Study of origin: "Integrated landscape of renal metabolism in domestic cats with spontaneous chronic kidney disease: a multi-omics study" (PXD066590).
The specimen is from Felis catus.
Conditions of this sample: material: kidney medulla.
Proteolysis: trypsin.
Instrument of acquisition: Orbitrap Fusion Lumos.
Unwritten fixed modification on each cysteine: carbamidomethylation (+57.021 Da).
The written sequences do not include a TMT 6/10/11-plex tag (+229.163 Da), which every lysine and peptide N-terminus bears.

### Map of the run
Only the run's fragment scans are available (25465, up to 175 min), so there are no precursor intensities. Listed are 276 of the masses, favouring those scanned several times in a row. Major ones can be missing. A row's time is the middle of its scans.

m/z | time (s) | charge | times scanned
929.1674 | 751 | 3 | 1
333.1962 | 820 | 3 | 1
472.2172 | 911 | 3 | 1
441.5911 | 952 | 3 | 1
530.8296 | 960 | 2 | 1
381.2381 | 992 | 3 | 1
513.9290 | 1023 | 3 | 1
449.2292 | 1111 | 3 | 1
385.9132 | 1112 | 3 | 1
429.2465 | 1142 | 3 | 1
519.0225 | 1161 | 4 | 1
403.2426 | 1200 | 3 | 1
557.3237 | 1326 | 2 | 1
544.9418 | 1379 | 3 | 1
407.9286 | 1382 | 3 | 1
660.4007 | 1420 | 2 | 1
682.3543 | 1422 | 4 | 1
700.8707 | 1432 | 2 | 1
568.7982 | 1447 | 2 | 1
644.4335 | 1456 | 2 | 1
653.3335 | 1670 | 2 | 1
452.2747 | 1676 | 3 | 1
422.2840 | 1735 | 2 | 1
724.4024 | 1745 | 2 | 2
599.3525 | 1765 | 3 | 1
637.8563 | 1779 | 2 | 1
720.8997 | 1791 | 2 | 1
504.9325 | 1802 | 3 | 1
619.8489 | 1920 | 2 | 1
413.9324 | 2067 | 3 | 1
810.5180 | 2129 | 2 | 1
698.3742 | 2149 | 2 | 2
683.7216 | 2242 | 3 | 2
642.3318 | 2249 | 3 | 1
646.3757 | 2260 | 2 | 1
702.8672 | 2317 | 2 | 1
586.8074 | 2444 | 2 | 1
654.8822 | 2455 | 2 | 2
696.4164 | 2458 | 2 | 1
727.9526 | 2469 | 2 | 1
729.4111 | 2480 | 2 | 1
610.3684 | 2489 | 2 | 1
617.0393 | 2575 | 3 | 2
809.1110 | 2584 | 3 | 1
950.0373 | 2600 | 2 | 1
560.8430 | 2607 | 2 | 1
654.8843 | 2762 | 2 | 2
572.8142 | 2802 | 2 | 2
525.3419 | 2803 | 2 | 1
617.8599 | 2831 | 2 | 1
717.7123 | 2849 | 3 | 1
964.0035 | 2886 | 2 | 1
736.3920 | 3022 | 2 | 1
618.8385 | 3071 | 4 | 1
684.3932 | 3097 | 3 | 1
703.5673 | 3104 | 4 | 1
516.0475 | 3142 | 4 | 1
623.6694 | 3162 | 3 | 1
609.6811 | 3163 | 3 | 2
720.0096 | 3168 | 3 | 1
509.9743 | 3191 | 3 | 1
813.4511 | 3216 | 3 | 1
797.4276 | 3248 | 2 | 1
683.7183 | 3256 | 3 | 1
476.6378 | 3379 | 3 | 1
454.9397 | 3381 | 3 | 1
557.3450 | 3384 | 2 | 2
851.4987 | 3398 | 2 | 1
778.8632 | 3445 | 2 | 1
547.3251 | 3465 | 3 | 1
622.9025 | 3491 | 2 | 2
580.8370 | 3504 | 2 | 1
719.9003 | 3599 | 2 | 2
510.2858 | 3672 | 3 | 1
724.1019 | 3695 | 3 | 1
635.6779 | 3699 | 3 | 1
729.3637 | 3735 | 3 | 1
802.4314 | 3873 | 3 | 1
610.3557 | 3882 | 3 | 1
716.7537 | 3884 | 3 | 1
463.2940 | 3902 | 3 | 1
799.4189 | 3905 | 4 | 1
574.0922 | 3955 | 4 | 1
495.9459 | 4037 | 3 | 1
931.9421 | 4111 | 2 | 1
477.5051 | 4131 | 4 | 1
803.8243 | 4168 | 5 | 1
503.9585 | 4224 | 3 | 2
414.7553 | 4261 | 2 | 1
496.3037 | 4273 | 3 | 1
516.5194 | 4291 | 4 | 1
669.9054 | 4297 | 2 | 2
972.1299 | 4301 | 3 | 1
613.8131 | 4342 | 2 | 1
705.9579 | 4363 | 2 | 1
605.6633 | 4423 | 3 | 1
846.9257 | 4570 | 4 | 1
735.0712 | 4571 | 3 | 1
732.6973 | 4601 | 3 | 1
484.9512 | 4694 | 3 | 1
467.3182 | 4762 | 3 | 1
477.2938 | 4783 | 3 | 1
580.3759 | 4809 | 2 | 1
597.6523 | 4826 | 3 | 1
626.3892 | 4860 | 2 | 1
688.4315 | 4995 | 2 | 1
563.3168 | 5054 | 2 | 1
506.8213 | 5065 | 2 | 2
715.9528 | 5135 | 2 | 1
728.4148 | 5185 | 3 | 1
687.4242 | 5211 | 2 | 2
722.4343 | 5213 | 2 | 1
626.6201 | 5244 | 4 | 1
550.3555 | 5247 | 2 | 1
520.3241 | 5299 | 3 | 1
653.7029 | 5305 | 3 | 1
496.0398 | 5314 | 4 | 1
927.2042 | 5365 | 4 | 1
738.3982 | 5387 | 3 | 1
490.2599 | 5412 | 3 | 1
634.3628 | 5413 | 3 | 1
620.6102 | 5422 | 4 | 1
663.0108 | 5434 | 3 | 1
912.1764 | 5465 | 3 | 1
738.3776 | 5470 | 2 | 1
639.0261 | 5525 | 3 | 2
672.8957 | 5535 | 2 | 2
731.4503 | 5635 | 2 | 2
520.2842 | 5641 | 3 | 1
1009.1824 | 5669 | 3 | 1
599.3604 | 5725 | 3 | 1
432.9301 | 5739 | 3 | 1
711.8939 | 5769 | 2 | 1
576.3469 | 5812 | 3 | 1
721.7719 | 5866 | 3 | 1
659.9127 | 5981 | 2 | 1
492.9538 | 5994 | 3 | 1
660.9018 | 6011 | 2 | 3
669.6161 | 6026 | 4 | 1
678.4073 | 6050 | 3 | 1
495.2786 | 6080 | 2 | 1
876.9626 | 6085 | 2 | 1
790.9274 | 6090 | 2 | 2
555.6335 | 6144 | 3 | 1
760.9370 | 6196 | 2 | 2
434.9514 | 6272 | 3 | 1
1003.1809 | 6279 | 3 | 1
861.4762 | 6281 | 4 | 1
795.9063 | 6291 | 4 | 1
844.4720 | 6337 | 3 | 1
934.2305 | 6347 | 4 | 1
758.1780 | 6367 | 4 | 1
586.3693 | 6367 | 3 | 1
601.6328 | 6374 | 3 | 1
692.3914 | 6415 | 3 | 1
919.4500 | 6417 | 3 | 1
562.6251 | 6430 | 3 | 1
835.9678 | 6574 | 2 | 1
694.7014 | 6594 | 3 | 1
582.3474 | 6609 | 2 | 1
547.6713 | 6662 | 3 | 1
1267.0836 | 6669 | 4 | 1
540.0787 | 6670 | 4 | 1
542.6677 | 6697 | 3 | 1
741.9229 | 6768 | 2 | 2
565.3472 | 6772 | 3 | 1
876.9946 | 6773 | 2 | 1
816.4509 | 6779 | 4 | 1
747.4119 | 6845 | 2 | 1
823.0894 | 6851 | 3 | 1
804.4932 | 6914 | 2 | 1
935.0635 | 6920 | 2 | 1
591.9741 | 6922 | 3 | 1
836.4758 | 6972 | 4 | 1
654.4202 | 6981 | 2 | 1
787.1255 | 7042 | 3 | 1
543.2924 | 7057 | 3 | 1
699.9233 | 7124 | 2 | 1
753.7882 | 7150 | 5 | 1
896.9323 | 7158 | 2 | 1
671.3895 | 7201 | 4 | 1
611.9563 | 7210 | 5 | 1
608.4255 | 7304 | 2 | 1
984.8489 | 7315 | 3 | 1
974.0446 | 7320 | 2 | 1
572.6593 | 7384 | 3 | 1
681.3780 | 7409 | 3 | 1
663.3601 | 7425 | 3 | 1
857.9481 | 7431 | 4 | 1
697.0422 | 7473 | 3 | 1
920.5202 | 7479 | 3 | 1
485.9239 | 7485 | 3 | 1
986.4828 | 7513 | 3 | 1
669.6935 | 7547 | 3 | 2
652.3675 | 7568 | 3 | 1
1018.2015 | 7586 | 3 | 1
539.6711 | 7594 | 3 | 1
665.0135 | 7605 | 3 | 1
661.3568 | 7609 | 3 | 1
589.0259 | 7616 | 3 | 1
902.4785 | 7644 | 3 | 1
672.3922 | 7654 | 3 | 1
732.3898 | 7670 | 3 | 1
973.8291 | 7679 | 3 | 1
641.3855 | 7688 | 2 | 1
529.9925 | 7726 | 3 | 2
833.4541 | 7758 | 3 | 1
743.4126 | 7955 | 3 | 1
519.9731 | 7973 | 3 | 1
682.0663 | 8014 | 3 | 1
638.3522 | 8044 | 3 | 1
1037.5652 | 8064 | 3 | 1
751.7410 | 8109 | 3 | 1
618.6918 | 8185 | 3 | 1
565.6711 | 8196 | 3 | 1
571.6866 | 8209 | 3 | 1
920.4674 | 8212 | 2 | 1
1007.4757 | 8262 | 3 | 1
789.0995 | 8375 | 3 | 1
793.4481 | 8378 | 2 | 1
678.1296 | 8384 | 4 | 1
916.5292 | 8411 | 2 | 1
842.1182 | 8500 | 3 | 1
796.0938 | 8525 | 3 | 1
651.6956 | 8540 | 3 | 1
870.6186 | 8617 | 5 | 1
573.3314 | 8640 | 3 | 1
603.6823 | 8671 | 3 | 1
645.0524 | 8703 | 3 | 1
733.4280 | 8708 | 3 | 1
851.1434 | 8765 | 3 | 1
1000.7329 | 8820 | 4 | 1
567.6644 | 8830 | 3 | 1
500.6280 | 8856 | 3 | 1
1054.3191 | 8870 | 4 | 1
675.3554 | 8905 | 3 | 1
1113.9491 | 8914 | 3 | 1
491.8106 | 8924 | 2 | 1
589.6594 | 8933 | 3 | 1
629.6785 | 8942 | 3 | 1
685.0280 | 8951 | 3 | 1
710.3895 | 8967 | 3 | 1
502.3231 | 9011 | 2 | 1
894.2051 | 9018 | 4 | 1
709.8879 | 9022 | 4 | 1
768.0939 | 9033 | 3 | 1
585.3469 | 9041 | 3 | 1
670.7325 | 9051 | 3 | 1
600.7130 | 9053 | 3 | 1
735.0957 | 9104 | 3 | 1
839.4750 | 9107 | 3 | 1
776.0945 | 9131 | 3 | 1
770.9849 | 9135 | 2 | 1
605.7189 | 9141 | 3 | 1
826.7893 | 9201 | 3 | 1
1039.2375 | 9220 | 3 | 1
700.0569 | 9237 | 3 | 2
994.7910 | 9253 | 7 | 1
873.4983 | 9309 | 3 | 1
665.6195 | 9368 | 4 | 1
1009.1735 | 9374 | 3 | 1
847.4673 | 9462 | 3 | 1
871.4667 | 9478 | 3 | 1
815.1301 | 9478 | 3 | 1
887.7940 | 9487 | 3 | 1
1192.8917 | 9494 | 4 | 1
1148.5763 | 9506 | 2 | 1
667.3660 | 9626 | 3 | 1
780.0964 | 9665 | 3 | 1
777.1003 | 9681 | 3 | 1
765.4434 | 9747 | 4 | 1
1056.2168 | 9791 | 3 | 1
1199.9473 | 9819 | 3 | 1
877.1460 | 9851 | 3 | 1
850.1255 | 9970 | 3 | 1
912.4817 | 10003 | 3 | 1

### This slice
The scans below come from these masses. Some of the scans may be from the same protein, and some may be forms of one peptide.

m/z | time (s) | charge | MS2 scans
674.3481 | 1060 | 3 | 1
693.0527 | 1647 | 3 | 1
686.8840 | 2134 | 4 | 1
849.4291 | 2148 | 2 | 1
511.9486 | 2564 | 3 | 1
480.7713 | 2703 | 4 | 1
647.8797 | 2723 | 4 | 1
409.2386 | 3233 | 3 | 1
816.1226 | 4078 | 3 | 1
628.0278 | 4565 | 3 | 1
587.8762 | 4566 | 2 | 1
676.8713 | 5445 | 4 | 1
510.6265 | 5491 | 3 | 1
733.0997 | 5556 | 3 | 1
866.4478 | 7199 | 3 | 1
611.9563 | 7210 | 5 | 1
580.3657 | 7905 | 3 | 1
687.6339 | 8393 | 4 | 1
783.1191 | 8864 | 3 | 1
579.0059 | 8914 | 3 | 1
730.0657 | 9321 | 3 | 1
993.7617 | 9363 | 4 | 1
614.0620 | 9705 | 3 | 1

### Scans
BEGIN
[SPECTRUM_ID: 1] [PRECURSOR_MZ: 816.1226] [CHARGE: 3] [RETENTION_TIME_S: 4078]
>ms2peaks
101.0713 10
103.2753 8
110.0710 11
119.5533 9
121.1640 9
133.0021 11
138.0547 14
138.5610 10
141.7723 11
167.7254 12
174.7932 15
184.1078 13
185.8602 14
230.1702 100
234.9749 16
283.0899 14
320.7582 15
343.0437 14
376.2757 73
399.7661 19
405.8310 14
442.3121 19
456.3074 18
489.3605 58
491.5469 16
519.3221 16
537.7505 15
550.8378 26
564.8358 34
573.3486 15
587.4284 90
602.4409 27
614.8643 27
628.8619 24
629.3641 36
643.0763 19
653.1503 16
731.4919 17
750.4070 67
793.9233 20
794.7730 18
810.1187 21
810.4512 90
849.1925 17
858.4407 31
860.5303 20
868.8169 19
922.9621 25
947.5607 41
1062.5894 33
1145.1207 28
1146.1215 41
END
Peak labels: Q immonium = 101.0713; whole tag = 230.1702; y1 = 376.2757; b3^2 = 399.7661; b4^2 = 456.3074; y2 = 489.3605; b6^2 = 564.8358; b1 = 587.4284; y3 = 602.4409; b7^2 = 628.8619; b7^2 iso1 = 629.3641; y4 = 731.4919; b9^2 = 750.4070; b10^2 = 793.9233; precursor-H2O^3 = 810.1187; precursor-NH3^3 = 810.4512; b11^2 = 858.4407; y5 = 860.5303; b12^2 = 922.9621; y6 = 947.5607; y7 = 1062.5894
Shortlist:
  KPNIGCQQDSEELLK (99%)

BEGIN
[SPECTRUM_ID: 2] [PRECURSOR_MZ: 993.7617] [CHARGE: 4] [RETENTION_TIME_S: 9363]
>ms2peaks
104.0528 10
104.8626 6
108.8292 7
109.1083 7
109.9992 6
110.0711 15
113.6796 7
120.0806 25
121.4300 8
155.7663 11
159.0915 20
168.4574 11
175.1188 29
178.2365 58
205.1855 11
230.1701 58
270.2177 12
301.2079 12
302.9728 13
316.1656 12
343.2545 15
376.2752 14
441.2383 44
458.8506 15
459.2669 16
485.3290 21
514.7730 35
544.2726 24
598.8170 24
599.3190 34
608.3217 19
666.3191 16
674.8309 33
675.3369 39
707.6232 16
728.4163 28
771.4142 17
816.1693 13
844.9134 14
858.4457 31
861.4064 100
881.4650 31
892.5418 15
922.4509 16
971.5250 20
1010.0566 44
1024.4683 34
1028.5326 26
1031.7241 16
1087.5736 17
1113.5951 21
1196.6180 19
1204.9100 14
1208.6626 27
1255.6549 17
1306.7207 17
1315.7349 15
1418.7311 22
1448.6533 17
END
Peak labels: M immonium = 104.0528; F immonium = 120.0806; W immonium = 159.0915; y1 = 175.1188; whole tag = 230.1701; b1 = 301.2079; y4 = 459.2669; b3 = 485.3290; y6 = 675.3369; b5 = 728.4163; y8 = 861.4064; b14^2 = 1010.0566; b20-NH3^2 = 1306.7207
Shortlist:
  AIANECQANFISIKGPELLTM[+15.9949]WFGESEANVR as its M+2 isotope (85%)
  other (15%)

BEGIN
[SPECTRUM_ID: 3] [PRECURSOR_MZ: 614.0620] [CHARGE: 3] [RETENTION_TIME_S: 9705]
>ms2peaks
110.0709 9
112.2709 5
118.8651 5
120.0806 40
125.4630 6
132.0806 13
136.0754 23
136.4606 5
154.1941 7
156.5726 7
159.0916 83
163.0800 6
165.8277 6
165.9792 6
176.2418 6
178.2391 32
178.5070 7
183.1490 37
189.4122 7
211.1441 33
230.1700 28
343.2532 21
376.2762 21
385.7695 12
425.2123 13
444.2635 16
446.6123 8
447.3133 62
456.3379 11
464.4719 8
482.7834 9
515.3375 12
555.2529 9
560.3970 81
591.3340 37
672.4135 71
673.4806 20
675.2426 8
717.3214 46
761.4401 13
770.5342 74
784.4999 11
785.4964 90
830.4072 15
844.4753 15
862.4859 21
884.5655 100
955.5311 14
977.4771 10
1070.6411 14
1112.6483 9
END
Peak labels: W immonium = 159.0916; PI-CO internal = 183.1490; PI internal = 211.1441; whole tag = 230.1700; b1 = 343.2532; y1 = 376.2762; y5^2 = 385.7695; y2 = 447.3133; b2 = 456.3379; y3 = 560.3970; b4 = 672.4135; y4 = 673.4806; y5 = 770.5342; b5 = 785.4964; b6 = 884.5655; b7 = 1070.6411
Shortlist:
  ILTDIVWPIIAK (99%)
Likely also present: DVFLGTFLYEYSR, charge 3, m/z 613.66; its peaks: y3 = 425.2123; b2 = 444.2635; b3 = 591.3340; y5 = 717.3214; b5 = 761.4401; y6 = 830.4072; b6 = 862.4859; y7 = 977.4771

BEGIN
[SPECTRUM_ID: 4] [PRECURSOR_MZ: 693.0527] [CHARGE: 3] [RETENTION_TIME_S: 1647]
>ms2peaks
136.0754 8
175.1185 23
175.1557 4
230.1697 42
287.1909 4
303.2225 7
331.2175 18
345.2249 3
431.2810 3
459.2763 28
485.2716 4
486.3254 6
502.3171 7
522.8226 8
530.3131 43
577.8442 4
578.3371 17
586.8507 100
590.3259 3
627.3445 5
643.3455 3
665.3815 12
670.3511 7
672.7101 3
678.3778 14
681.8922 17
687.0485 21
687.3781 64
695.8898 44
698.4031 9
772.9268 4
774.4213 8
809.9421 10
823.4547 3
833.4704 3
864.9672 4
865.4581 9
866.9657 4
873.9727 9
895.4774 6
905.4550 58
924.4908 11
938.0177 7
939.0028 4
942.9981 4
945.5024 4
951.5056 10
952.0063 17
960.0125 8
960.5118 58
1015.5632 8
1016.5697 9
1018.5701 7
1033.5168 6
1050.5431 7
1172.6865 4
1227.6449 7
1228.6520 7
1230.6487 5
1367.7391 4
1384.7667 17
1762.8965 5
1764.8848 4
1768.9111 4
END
Peak labels: Y immonium = 136.0754; y1 = 175.1185; whole tag = 230.1697; a1 = 303.2225; b1 = 331.2175; y3 = 345.2249; a2 = 431.2810; b2 = 459.2763; QK internal = 486.3254; a3 = 502.3171; y8^2 = 522.8226; b3 = 530.3131; y9-H2O^2 = 577.8442; y9-NH3^2 = 578.3371; y9^2 = 586.8507; y6 = 590.3259; y7-NH3 = 670.3511; precursor-H2O^3 = 687.0485; y7 = 687.3781; b8^2 = 695.8898; PDQK internal = 698.4031; b10^2 = 772.9268; y12^2 = 774.4213; y13^2 = 809.9421; b11^2 = 823.4547; y14-H2O^2 = 864.9672; y14-NH3^2 = 865.4581; b12^2 = 866.9657; y14^2 = 873.9727; b13^2 = 895.4774; b6 = 905.4550; b7 = 1033.5168; y9 = 1172.6865; y11-NH3 = 1367.7391; y11 = 1384.7667
Shortlist:
  TQAYPDQKPGTSGLR (99%)

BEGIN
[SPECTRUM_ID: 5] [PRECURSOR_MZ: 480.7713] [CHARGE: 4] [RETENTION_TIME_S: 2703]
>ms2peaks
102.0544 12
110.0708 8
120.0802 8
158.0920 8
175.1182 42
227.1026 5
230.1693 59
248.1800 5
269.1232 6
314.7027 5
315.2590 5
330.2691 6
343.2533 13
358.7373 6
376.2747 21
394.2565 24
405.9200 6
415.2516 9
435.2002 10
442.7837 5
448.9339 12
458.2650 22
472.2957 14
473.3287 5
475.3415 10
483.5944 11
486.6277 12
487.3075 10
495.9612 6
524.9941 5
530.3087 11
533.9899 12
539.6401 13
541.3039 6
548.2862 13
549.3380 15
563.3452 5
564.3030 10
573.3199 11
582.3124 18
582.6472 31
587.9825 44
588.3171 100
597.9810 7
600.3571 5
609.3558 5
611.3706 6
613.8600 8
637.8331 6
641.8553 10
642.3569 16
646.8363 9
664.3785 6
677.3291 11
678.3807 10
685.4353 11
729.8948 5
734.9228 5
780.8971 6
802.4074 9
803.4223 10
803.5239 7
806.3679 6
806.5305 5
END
Peak labels: E immonium = 102.0544; y1-NH3 = 158.0920; y1 = 175.1182; whole tag = 230.1693; b3^2 = 314.7027; a1 = 315.2590; b1 = 343.2533; b6^3 = 415.2516; y3 = 435.2002; b7^3 = 458.2650; b2 = 472.2957; y9^3 = 483.5944; b8^3 = 495.9612; b9^3 = 539.6401; y4 = 548.2862; b5-NH3^2 = 549.3380; y7^2 = 582.3124; b10^3 = 582.6472; b3-NH3 = 611.3706; b6-NH3^2 = 613.8600; y8-H2O^2 = 637.8331; y8^2 = 646.8363; y5 = 677.3291; b7-NH3^2 = 678.3807; b8-NH3^2 = 734.9228; y10-NH3^2 = 780.8971; y6 = 806.3679
Shortlist:
  IEREKEELMER (99%)

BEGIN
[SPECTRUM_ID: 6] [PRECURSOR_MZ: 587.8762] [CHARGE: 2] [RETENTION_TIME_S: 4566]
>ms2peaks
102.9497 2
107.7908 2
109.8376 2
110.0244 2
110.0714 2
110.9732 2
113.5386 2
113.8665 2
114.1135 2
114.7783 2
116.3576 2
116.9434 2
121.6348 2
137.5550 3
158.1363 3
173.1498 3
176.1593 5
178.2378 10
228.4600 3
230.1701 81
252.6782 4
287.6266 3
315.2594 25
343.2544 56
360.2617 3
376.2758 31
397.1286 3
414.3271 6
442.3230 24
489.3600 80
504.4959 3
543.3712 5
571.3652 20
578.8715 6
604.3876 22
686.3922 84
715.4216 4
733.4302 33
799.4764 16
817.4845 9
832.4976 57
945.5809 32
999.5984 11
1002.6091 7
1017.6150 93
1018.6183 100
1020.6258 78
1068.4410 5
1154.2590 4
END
Peak labels: none
Shortlist: no confident match

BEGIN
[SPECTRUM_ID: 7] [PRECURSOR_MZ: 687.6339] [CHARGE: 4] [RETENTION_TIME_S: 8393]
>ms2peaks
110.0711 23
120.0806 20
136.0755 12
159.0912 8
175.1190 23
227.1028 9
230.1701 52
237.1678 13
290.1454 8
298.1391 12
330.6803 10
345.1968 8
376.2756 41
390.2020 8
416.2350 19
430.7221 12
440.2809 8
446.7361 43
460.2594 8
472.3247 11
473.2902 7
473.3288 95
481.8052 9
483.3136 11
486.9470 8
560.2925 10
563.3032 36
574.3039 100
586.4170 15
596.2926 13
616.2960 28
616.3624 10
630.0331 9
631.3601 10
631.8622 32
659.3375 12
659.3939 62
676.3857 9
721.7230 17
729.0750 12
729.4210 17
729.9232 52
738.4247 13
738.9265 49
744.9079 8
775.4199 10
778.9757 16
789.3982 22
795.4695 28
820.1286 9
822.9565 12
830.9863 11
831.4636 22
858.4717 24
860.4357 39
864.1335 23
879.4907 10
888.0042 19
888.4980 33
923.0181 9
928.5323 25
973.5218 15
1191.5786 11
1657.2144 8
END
Peak labels: F immonium = 120.0806; y1 = 175.1190; whole tag = 230.1701; y2 = 290.1454; PEA internal = 298.1391; b1 = 345.1968; b2 = 416.2350; y7^2 = 446.7361; b3 = 563.3032; y10^2 = 596.2926; y14^3 = 630.0331; y17^3 = 729.0750; b10^2 = 778.9757; b5 = 789.3982; b18^3 = 820.1286; y12-NH3^2 = 822.9565; y12^2 = 831.4636; b19^3 = 858.4717; b6 = 860.4357; y13-NH3^2 = 879.4907; y13^2 = 888.0042; y13^2 iso1 = 888.4980; b13^2 = 928.5323; b7 = 973.5218; y10 = 1191.5786
Shortlist:
  DAFPEAIIIKPSDIFGREDR (99%)

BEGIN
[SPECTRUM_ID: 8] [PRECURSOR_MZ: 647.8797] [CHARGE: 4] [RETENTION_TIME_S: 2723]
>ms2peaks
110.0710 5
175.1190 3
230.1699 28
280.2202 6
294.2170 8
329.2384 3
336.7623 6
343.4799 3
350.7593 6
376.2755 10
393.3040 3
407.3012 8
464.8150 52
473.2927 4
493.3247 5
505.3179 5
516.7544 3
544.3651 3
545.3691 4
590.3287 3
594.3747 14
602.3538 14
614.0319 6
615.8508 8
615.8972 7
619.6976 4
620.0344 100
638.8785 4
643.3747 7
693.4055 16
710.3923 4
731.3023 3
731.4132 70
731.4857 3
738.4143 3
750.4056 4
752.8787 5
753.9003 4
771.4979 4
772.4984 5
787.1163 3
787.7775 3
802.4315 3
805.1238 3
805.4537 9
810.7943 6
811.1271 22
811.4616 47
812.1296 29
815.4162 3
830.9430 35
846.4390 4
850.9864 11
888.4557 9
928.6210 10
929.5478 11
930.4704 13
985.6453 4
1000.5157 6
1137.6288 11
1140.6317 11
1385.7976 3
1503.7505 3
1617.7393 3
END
Peak labels: whole tag = 230.1699; b1^2 = 294.2170; b2^2 = 350.7593; y1 = 376.2755; b3^2 = 407.3012; b4^2 = 464.8150; DK internal = 473.2927; b5^2 = 493.3247; y2 = 505.3179; y6^2 = 602.3538; b11^3 = 620.0344; precursor-H2O^4 = 643.3747; b9^2 = 693.4055; y8^2 = 710.3923; y4 = 731.4132; b14^3 = 738.4143; y9^2 = 753.9003; y10^2 = 802.4315; y11^2 = 830.9430; y5 = 846.4390; y12^2 = 888.4557; b4 = 928.6210; b11^2 = 929.5478; b5 = 985.6453; b9 = 1385.7976
Shortlist:
  KLLDGPSTDKDPEEK (99%)

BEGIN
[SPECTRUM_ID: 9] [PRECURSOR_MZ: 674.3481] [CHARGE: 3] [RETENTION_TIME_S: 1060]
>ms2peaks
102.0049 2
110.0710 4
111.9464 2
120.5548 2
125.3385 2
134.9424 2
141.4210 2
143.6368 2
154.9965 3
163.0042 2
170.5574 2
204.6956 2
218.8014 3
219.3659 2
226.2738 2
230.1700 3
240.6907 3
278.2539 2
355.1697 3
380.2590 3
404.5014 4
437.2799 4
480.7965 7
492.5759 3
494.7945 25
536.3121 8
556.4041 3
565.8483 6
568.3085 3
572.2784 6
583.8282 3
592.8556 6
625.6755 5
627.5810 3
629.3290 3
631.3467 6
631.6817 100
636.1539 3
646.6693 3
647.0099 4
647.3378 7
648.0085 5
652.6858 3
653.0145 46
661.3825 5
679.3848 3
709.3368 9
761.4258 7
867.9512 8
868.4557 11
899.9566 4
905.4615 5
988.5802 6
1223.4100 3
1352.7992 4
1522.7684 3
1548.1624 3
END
Peak labels: H immonium = 110.0710; whole tag = 230.1700; b3^2 = 380.2590; b4^2 = 437.2799; b5^2 = 494.7945; b6^2 = 568.3085; y5-CH4SO = 572.2784; precursor-CH4SO^3 = 653.0145; y6-CH4SO = 709.3368; b5 = 988.5802
Shortlist:
  KTANDM[+15.9949]IHAENM[+15.9949]R (90%)

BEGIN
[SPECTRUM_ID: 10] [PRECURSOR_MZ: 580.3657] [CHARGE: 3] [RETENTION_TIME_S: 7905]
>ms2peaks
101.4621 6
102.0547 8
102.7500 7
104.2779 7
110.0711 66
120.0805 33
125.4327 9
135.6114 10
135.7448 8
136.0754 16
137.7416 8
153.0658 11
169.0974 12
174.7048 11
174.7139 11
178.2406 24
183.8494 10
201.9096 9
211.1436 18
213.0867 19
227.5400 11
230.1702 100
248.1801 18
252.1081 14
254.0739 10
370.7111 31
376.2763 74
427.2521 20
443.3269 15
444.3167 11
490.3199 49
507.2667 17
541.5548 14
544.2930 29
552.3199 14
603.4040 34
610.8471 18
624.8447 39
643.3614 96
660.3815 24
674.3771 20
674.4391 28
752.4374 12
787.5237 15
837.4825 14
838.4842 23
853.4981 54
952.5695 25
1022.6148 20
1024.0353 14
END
Peak labels: whole tag = 230.1702; y1 = 376.2763; y2 = 490.3199; b3 = 544.2930; y3 = 603.4040; b4 = 643.3614; y4 = 674.4391; y5 = 787.5237; b6 = 853.4981; b7 = 952.5695
Shortlist:
  DAQVPIVLAINK (99%)

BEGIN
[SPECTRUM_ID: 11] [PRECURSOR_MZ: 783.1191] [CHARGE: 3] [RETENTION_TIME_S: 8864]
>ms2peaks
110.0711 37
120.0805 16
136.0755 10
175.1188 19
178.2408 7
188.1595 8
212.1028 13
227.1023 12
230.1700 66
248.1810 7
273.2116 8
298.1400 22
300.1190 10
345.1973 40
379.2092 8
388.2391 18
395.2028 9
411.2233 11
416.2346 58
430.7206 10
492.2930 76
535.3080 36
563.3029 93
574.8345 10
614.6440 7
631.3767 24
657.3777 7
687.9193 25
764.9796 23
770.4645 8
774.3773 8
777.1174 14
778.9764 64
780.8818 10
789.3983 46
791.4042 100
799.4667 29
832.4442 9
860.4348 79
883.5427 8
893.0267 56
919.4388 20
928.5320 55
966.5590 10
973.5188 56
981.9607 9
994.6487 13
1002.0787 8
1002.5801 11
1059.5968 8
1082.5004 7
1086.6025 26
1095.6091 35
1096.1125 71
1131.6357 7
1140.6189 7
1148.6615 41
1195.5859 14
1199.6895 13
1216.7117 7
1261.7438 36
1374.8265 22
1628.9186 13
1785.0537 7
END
Relative to scan 7, this peptide measures about 400.17 Da lighter. The peaks in common include scan 7's b2, b3, b5, b6, b7, b10^2, b13^2 and y1. Shifted by that mass, divided by the ion's charge: scan 7's y10 to 791.4042 (y7 here), y12^2 to 631.3767 (y9^2 here), y13^2 to 687.9193 (y10^2 here).
Peak labels: F immonium = 120.0805; y1 = 175.1188; PE internal = 227.1023; whole tag = 230.1700; PEA internal = 298.1400; PSD internal = 300.1190; b1 = 345.1973; y3 = 379.2092; a2 = 388.2391; PEAI internal = 411.2233; b2 = 416.2346; y4 = 492.2930; a3 = 535.3080; b3 = 563.3029; y8^2 = 574.8345; y9^2 = 631.3767; KPSD internal = 657.3777; y10^2 = 687.9193; b10-NH3^2 = 770.4645; y7-NH3 = 774.3773; precursor-H2O^3 = 777.1174; b10^2 = 778.9764; b5 = 789.3983; y7 = 791.4042; a6 = 832.4442; b6 = 860.4348; y14^2 = 893.0267; b13^2 = 928.5320; y15^2 = 966.5590; b7 = 973.5188; y16^2 = 1002.0787; y16^2 iso1 = 1002.5801; b8 = 1086.6025; y8-NH3 = 1131.6357; y8 = 1148.6615; b9 = 1199.6895; y9 = 1261.7438; y10 = 1374.8265; y14 = 1785.0537
Shortlist:
  DAFPEAIIIKPSDIFGR (99%)

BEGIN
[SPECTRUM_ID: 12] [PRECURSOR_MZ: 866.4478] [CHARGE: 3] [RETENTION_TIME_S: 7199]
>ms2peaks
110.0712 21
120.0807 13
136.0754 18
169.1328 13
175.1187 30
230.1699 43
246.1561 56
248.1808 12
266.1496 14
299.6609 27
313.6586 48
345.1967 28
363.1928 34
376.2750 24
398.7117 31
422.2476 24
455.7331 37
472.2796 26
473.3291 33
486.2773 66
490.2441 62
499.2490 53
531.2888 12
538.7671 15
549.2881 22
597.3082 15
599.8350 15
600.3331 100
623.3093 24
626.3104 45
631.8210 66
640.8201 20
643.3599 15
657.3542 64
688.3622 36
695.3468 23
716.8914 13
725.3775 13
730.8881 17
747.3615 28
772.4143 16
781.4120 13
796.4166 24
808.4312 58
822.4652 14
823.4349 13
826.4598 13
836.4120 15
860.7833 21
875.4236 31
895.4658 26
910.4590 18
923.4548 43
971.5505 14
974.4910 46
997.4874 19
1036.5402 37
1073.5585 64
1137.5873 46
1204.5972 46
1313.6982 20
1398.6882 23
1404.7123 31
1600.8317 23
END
Peak labels: H immonium = 110.0712; y1 = 175.1187; whole tag = 230.1699; y2 = 246.1561; y5^2 = 266.1496; b4^2 = 313.6586; b1 = 345.1967; b5^2 = 363.1928; b6^2 = 398.7117; b7^2 = 455.7331; b8-H2O^2 = 490.2441; b8^2 = 499.2490; y5 = 531.2888; b9-H2O^2 = 538.7671; b10^2 = 597.3082; b4 = 626.3104; b11-H2O^2 = 631.8210; b11^2 = 640.8201; b12-H2O^2 = 688.3622; b5 = 725.3775; y7 = 747.3615; b6 = 796.4166; y8 = 875.4236; b7 = 910.4590; y9 = 974.4910; b8 = 997.4874; y10 = 1073.5585; y11 = 1204.5972; y13 = 1404.7123; y15 = 1600.8317
Shortlist:
  N[+0.9840]GSHVANSPVSIMVVQSEIGDAR (99%)

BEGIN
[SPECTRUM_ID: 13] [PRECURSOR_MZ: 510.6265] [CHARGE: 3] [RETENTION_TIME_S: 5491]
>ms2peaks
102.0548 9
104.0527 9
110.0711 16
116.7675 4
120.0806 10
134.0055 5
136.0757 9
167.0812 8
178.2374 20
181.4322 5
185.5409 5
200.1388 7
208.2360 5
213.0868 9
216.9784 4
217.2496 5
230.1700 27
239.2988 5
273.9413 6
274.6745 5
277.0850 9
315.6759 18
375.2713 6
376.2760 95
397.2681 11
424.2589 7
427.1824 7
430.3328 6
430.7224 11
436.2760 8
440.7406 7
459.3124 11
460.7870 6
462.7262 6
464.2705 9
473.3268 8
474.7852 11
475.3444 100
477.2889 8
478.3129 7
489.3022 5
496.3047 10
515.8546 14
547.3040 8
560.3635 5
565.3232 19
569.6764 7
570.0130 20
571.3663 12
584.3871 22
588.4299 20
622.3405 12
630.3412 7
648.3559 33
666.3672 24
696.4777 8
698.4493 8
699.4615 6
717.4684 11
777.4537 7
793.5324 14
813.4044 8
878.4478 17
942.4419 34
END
Peak labels: E immonium = 102.0548; M immonium = 104.0527; F immonium = 120.0806; whole tag = 230.1700; M[+15.9949]E internal = 277.0850; y1 = 376.2760; a2 = 436.2760; b2 = 464.2705; y2 = 475.3444; b3-H2O = 547.3040; b3 = 565.3232; y3 = 588.4299; b4-H2O = 648.3559; b4 = 666.3672; y4-H2O = 699.4615; y4 = 717.4684; b5 = 813.4044; b6-CH4SO = 878.4478; b6 = 942.4419
Shortlist:
  SFTTM[+15.9949]ELVK (99%)

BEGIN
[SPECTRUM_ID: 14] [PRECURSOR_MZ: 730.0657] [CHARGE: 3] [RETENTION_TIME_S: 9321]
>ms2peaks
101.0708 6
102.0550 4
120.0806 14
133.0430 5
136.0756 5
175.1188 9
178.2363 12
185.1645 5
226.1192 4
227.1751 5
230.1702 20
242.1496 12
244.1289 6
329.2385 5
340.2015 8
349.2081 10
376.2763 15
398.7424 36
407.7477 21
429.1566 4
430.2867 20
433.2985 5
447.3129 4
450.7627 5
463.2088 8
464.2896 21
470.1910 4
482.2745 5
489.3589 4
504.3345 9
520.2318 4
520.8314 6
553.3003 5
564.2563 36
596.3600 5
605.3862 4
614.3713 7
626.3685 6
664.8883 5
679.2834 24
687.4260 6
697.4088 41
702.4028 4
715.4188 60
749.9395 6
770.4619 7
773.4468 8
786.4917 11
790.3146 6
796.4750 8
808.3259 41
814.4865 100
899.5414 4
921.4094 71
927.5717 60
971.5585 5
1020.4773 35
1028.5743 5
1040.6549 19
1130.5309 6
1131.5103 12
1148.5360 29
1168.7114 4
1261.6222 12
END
Peak labels: Q immonium = 101.0708; E immonium = 102.0550; C(cam) immonium = 133.0430; y1 = 175.1188; LL internal = 227.1751; whole tag = 230.1702; LQ internal = 242.1496; b1 = 329.2385; b2 = 430.2867; y3 = 463.2088; y4 = 564.2563; b4-H2O = 596.3600; b4 = 614.3713; y5 = 679.2834; a5 = 687.4260; b5-H2O = 697.4088; b5 = 715.4188; a6 = 786.4917; y6-H2O = 790.3146; b6-H2O = 796.4750; y6 = 808.3259; b6 = 814.4865; y7 = 921.4094; b7 = 927.5717; y8 = 1020.4773; b8 = 1040.6549; y9-H2O = 1130.5309; y9-NH3 = 1131.5103; y9 = 1148.5360; b9 = 1168.7114; y10 = 1261.6222
Shortlist:
  VTPSTVLLQVLEDTCQR (99%)

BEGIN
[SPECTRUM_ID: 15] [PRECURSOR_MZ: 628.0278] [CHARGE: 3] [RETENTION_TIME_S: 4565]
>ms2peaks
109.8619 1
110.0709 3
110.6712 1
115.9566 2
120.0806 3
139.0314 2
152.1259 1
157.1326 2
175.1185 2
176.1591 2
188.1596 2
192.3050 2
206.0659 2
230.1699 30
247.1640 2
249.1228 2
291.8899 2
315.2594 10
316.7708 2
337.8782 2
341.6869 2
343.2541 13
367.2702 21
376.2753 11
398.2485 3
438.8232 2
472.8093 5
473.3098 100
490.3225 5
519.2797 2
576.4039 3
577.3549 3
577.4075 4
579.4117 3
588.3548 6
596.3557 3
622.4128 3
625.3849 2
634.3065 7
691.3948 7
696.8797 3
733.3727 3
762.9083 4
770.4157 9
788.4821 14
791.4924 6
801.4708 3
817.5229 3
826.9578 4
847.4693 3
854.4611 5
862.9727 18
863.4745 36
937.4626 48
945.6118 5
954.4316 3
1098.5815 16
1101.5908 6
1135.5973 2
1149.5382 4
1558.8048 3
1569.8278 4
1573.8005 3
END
Peak labels: F immonium = 120.0806; whole tag = 230.1699; a1 = 315.2594; b1 = 343.2541; y2^2 = 367.2702; y1 = 376.2753; y4^2 = 473.3098; b2 = 490.3225; b3 = 577.3549; b4 = 691.3948; y8^2 = 696.8797; y9^2 = 770.4157; b6 = 937.4626; y4 = 945.6118; b8 = 1149.5382
Shortlist:
  IFSNMDPDKK (99%)
Likely also present: AMSDVFK, charge 2, m/z 628.36; its peaks: b3 = 519.2797; y3 = 622.4128; b4 = 634.3065; b5 = 733.3727

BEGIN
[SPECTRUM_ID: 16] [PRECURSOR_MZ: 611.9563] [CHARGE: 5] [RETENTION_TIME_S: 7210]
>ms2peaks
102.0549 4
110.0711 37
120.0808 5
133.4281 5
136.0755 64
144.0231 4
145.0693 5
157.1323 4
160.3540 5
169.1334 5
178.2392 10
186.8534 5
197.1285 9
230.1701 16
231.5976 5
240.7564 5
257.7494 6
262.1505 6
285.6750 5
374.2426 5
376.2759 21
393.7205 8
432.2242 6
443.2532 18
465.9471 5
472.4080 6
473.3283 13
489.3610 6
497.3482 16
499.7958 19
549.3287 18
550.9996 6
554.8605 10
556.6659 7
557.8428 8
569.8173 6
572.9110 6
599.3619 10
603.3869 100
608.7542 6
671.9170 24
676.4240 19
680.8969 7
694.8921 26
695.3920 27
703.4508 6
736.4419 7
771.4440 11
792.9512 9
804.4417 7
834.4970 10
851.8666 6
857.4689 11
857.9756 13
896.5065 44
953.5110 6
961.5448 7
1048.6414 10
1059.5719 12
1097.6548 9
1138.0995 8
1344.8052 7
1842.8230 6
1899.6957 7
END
Peak labels: E immonium = 102.0549; H immonium = 110.0711; F immonium = 120.0808; Y immonium = 136.0755; PV-CO internal = 169.1334; PV internal = 197.1285; whole tag = 230.1701; y1 = 376.2759; b5^2 = 443.2532; y2 = 489.3610; y4^2 = 497.3482; b6^2 = 499.7958; b7^2 = 549.3287; y5^2 = 554.8605; y10^3 = 556.6659; y6^2 = 603.3869; y7^2 = 671.9170; b9^2 = 694.8921; b9^2 iso1 = 695.3920; y8^2 = 736.4419; b11^2 = 792.9512; y10^2 = 834.4970; b12^2 = 857.4689; b12^2 iso1 = 857.9756; b7 = 1097.6548
Shortlist:
  RELQELVQYPVEHPDKFLK (99%)

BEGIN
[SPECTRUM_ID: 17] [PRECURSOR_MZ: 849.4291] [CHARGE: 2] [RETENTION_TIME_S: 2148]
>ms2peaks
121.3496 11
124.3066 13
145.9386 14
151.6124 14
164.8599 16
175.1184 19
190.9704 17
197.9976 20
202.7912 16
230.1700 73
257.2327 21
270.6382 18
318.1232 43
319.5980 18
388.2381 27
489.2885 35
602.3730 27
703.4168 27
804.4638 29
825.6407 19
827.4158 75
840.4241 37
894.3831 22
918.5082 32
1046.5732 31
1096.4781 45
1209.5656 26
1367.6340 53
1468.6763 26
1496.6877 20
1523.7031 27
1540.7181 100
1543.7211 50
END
Peak labels: y1 = 175.1184; whole tag = 230.1700; y2-NH3 = 318.1232; b2 = 388.2381; b3 = 489.2885; b4 = 602.3730; b5 = 703.4168; b6 = 804.4638; precursor-H2O^2 = 840.4241; y7 = 894.3831; b7 = 918.5082; b8 = 1046.5732; y9 = 1096.4781; y10 = 1209.5656; y12 = 1367.6340
Shortlist:
  TGTLTTNQMSVCR (99%)

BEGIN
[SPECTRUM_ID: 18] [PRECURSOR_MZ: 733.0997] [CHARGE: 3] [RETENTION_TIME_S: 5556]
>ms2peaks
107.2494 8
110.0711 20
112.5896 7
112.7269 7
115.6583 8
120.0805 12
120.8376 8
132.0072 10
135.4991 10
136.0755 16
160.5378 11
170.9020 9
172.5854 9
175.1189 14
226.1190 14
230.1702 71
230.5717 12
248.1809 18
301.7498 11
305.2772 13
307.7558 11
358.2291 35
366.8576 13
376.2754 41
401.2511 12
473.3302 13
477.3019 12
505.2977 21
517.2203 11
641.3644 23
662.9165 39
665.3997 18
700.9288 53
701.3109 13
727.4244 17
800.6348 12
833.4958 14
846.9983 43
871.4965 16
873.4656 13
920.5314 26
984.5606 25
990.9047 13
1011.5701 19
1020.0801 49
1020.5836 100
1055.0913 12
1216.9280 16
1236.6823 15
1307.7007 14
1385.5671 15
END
Peak labels: F immonium = 120.0805; Y immonium = 136.0755; whole tag = 230.1702; b1 = 358.2291; y1 = 376.2754; a2 = 477.3019; b2 = 505.2977; y7^2 = 662.9165; b8^2 = 665.3997; precursor-NH3^3 = 727.4244; b6 = 873.4656; y12^2 = 920.5314
Shortlist:
  QFPVGDKVYTVEK (99%)

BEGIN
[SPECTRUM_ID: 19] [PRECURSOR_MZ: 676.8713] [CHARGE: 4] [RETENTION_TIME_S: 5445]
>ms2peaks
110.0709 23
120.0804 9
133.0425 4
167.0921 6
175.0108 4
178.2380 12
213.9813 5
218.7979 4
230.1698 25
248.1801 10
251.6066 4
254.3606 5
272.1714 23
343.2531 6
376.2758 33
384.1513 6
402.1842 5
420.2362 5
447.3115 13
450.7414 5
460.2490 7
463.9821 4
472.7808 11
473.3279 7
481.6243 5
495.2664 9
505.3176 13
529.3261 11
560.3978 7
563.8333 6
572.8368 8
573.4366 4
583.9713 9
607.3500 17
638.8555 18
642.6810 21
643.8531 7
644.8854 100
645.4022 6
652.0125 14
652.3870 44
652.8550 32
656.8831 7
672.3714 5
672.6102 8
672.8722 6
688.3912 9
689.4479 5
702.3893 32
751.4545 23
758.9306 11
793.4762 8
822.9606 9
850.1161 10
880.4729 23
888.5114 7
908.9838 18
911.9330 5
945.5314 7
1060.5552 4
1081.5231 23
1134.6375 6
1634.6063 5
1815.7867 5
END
Peak labels: H immonium = 110.0709; F immonium = 120.0804; C(cam) immonium = 133.0425; whole tag = 230.1698; y1 = 376.2758; b6^2 = 472.7808; y2 = 505.3176; b7^2 = 529.3261; b8-H2O^2 = 563.8333; b8^2 = 572.8368; b9-H2O^2 = 643.8531; b15^3 = 652.0125; y3 = 652.3870; b9^2 = 652.8550; precursor-H2O^4 = 672.3714; precursor-NH3^4 = 672.6102; b10^2 = 702.3893; y4 = 751.4545; b11^2 = 758.9306; b12^2 = 822.9606; b13^2 = 880.4729; y5 = 888.5114; b14^2 = 908.9838; y6 = 945.5314; y7 = 1060.5552
Shortlist:
  KEGGGGISCVLQDGHVFEK (99%)

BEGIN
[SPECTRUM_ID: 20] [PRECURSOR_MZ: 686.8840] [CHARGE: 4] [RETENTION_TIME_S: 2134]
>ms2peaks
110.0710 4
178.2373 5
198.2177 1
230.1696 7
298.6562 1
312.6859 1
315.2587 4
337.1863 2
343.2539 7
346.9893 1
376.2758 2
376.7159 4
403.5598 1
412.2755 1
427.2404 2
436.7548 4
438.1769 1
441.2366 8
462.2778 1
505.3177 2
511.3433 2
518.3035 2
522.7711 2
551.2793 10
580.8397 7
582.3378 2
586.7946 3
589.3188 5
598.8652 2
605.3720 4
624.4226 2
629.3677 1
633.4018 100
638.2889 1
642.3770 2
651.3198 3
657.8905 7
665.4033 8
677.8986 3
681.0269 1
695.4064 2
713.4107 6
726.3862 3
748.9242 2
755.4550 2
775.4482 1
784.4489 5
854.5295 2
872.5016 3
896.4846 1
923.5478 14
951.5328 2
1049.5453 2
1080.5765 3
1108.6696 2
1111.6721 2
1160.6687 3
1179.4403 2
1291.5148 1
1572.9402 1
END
Peak labels: whole tag = 230.1696; b10^2 = 580.8397; y6 = 582.3378; y13^2 = 589.3188; b11^2 = 629.3677; b12^2 = 677.8986; b13^2 = 713.4107; y8 = 726.3862; b14^2 = 748.9242; b15-H2O^2 = 775.4482; b15^2 = 784.4489; b17-H2O^2 = 872.5016; y10 = 896.4846; b19-H2O^2 = 951.5328; y12 = 1080.5765; b10 = 1160.6687
Shortlist:
  AAPRPAPAAQPPAAAPPSAVGSPAAAPR (90%)

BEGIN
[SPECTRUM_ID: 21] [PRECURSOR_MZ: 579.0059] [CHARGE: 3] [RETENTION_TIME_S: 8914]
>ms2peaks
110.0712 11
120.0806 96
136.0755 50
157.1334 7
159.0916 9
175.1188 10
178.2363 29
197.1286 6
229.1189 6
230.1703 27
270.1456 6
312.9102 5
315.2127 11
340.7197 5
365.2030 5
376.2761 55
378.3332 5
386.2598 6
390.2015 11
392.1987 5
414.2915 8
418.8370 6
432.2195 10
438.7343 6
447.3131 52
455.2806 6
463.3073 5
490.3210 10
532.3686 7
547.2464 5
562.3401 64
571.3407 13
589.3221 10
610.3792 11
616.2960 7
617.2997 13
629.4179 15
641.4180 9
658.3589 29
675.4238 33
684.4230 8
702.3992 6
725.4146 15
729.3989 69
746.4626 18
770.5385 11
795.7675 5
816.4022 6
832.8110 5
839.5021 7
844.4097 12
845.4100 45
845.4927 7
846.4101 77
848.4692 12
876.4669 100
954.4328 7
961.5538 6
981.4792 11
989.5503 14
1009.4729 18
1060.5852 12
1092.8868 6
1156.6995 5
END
Peak labels: F immonium = 120.0806; ID internal = 229.1189; whole tag = 230.1703; y1 = 376.2761; b2 = 414.2915; y2 = 447.3131; y3 = 562.3401; b4 = 658.3589; y4 = 675.4238; b5 = 729.3989; y5 = 746.4626; a6 = 848.4692; b6 = 876.4669; a7 = 961.5538; b7 = 989.5503; b8 = 1060.5852
Shortlist:
  ALEDAFLAIDAK (99%)

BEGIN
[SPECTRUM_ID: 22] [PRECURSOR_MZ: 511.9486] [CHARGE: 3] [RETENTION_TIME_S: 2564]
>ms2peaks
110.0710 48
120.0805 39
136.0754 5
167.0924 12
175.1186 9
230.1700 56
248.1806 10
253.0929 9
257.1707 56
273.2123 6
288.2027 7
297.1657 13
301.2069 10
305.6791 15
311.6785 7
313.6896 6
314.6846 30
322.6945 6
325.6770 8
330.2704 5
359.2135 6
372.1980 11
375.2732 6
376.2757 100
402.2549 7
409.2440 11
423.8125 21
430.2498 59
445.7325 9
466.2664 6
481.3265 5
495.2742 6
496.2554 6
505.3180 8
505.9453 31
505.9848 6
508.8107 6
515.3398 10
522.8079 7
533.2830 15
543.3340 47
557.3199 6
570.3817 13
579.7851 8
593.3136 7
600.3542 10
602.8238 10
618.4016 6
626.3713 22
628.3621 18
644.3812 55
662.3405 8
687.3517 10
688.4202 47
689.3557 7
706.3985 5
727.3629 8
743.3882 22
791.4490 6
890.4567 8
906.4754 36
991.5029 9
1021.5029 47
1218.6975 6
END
Peak labels: H immonium = 110.0710; F immonium = 120.0805; whole tag = 230.1700; DH internal = 253.0929; y2^2 = 257.1707; a1 = 273.2123; b1 = 301.2069; y3-H2O^2 = 305.6791; y3^2 = 314.6846; y4^2 = 372.1980; y1 = 376.2757; a2 = 402.2549; b2 = 430.2498; y5^2 = 445.7325; y6^2 = 496.2554; precursor-H2O^3 = 505.9453; a3 = 515.3398; b3 = 543.3340; b8^2 = 579.7851; b4-H2O = 626.3713; y3 = 628.3621; b4 = 644.3812; y4 = 743.3882; b5 = 791.4490; y5 = 890.4567; b6 = 906.4754; y6 = 991.5029; b7 = 1021.5029
Shortlist:
  AEITFDDHK (99%)

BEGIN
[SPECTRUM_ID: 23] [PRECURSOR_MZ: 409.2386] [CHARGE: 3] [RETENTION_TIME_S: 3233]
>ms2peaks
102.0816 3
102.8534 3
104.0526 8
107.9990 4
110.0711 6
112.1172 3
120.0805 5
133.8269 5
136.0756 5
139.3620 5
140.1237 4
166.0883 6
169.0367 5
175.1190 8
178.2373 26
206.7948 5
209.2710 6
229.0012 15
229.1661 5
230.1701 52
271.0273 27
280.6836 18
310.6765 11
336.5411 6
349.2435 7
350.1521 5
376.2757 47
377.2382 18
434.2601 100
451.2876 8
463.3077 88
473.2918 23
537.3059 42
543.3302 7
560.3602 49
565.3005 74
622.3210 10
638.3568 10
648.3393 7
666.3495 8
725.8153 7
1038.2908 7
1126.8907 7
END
Peak labels: M immonium = 104.0526; F immonium = 120.0805; whole tag = 230.1701; y3^2 = 280.6836; a1 = 349.2435; y1 = 376.2757; b1 = 377.2382; b2 = 434.2601; y2 = 463.3077; a3 = 537.3059; y3-NH3 = 543.3302; y3 = 560.3602; b3 = 565.3005; a4 = 638.3568; b4-H2O = 648.3393; b4 = 666.3495
Shortlist:
  FGMTPSK (99%)

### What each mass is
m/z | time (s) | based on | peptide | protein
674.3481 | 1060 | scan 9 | KTANDM[+15.9949]IHAENM[+15.9949]R | MSN
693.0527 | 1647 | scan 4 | TQAYPDQKPGTSGLR | PGM1
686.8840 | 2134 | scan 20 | AAPRPAPAAQPPAAAPPSAVGSPAAAPR | CHCHD2
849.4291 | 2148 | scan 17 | TGTLTTNQMSVCR | ATP2A2
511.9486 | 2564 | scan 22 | AEITFDDHK | FLNB
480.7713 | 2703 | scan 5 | IEREKEELMER | MSN
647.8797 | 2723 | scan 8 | KLLDGPSTDKDPEEK | TCEA1
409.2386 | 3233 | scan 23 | FGMTPSK | VCP
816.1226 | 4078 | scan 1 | KPNIGCQQDSEELLK | UBA6
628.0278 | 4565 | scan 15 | IFSNMDPDKK | LACTB2
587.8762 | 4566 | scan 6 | not assigned | -
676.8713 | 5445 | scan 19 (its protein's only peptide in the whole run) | KEGGGGISCVLQDGHVFEK | CPOX (rests on one peptide)
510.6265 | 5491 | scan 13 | SFTTM[+15.9949]ELVK | LACTB2
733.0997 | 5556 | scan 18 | QFPVGDKVYTVEK | PGM1
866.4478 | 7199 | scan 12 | N[+0.9840]GSHVANSPVSIMVVQSEIGDAR | FLNB
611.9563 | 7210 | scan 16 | RELQELVQYPVEHPDKFLK | VCP
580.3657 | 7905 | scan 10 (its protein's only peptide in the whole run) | DAQVPIVLAINK | MTIF2 (rests on one peptide)
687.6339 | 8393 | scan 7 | DAFPEAIIIKPSDIFGREDR | NDUFA9
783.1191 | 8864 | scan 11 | DAFPEAIIIKPSDIFGR | NDUFA9
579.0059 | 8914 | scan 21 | ALEDAFLAIDAK | PPM1G
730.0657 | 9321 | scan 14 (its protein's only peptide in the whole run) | VTPSTVLLQVLEDTCQR | ASPSCR1 (rests on one peptide)
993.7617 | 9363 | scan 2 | AIANECQANFISIKGPELLTM[+15.9949]WFGESEANVR as its M+2 isotope | VCP
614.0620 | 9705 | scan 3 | ILTDIVWPIIAK | COASY

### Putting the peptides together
- Scans 2, 16 and 23: 3 peptides of Transitional endoplasmic reticulum ATPase (VCP, A0ABI7XMA1). These scans cover residues 487-512 and 530-560 of its 747 residues.
- Scans 4 and 18: 2 peptides of Phosphoglucomutase-1 (PGM1, A0ABI7YCI6). These scans cover residues 9-23 and 458-470 of its 562 residues.
- Scans 5 and 9: 2 peptides of FERM domain-containing protein (MSN, A0ABI7X2K5). These scans cover residues 416-426 and 614-626 of its 653 residues.
- Scans 7 and 11: 2 peptides of NADH dehydrogenase [ubiquinone] 1 alpha subcomplex subunit 9, mitochondrial (NDUFA9, A0ABI7ZGA4). These scans cover residues 199-218 of its 383 residues.
- Scans 12 and 22: 2 peptides of Calponin-homology (CH) domain-containing protein (FLNB, A0ABI7YC43). These scans cover residues 2012-2034 and 2267-2275 of its 2633 residues.
- Scans 13 and 15: 2 peptides of Endoribonuclease LACTB2 (LACTB2, A0ABI7W6Y1). These scans cover residues 235-243 and 274-283 of its 288 residues.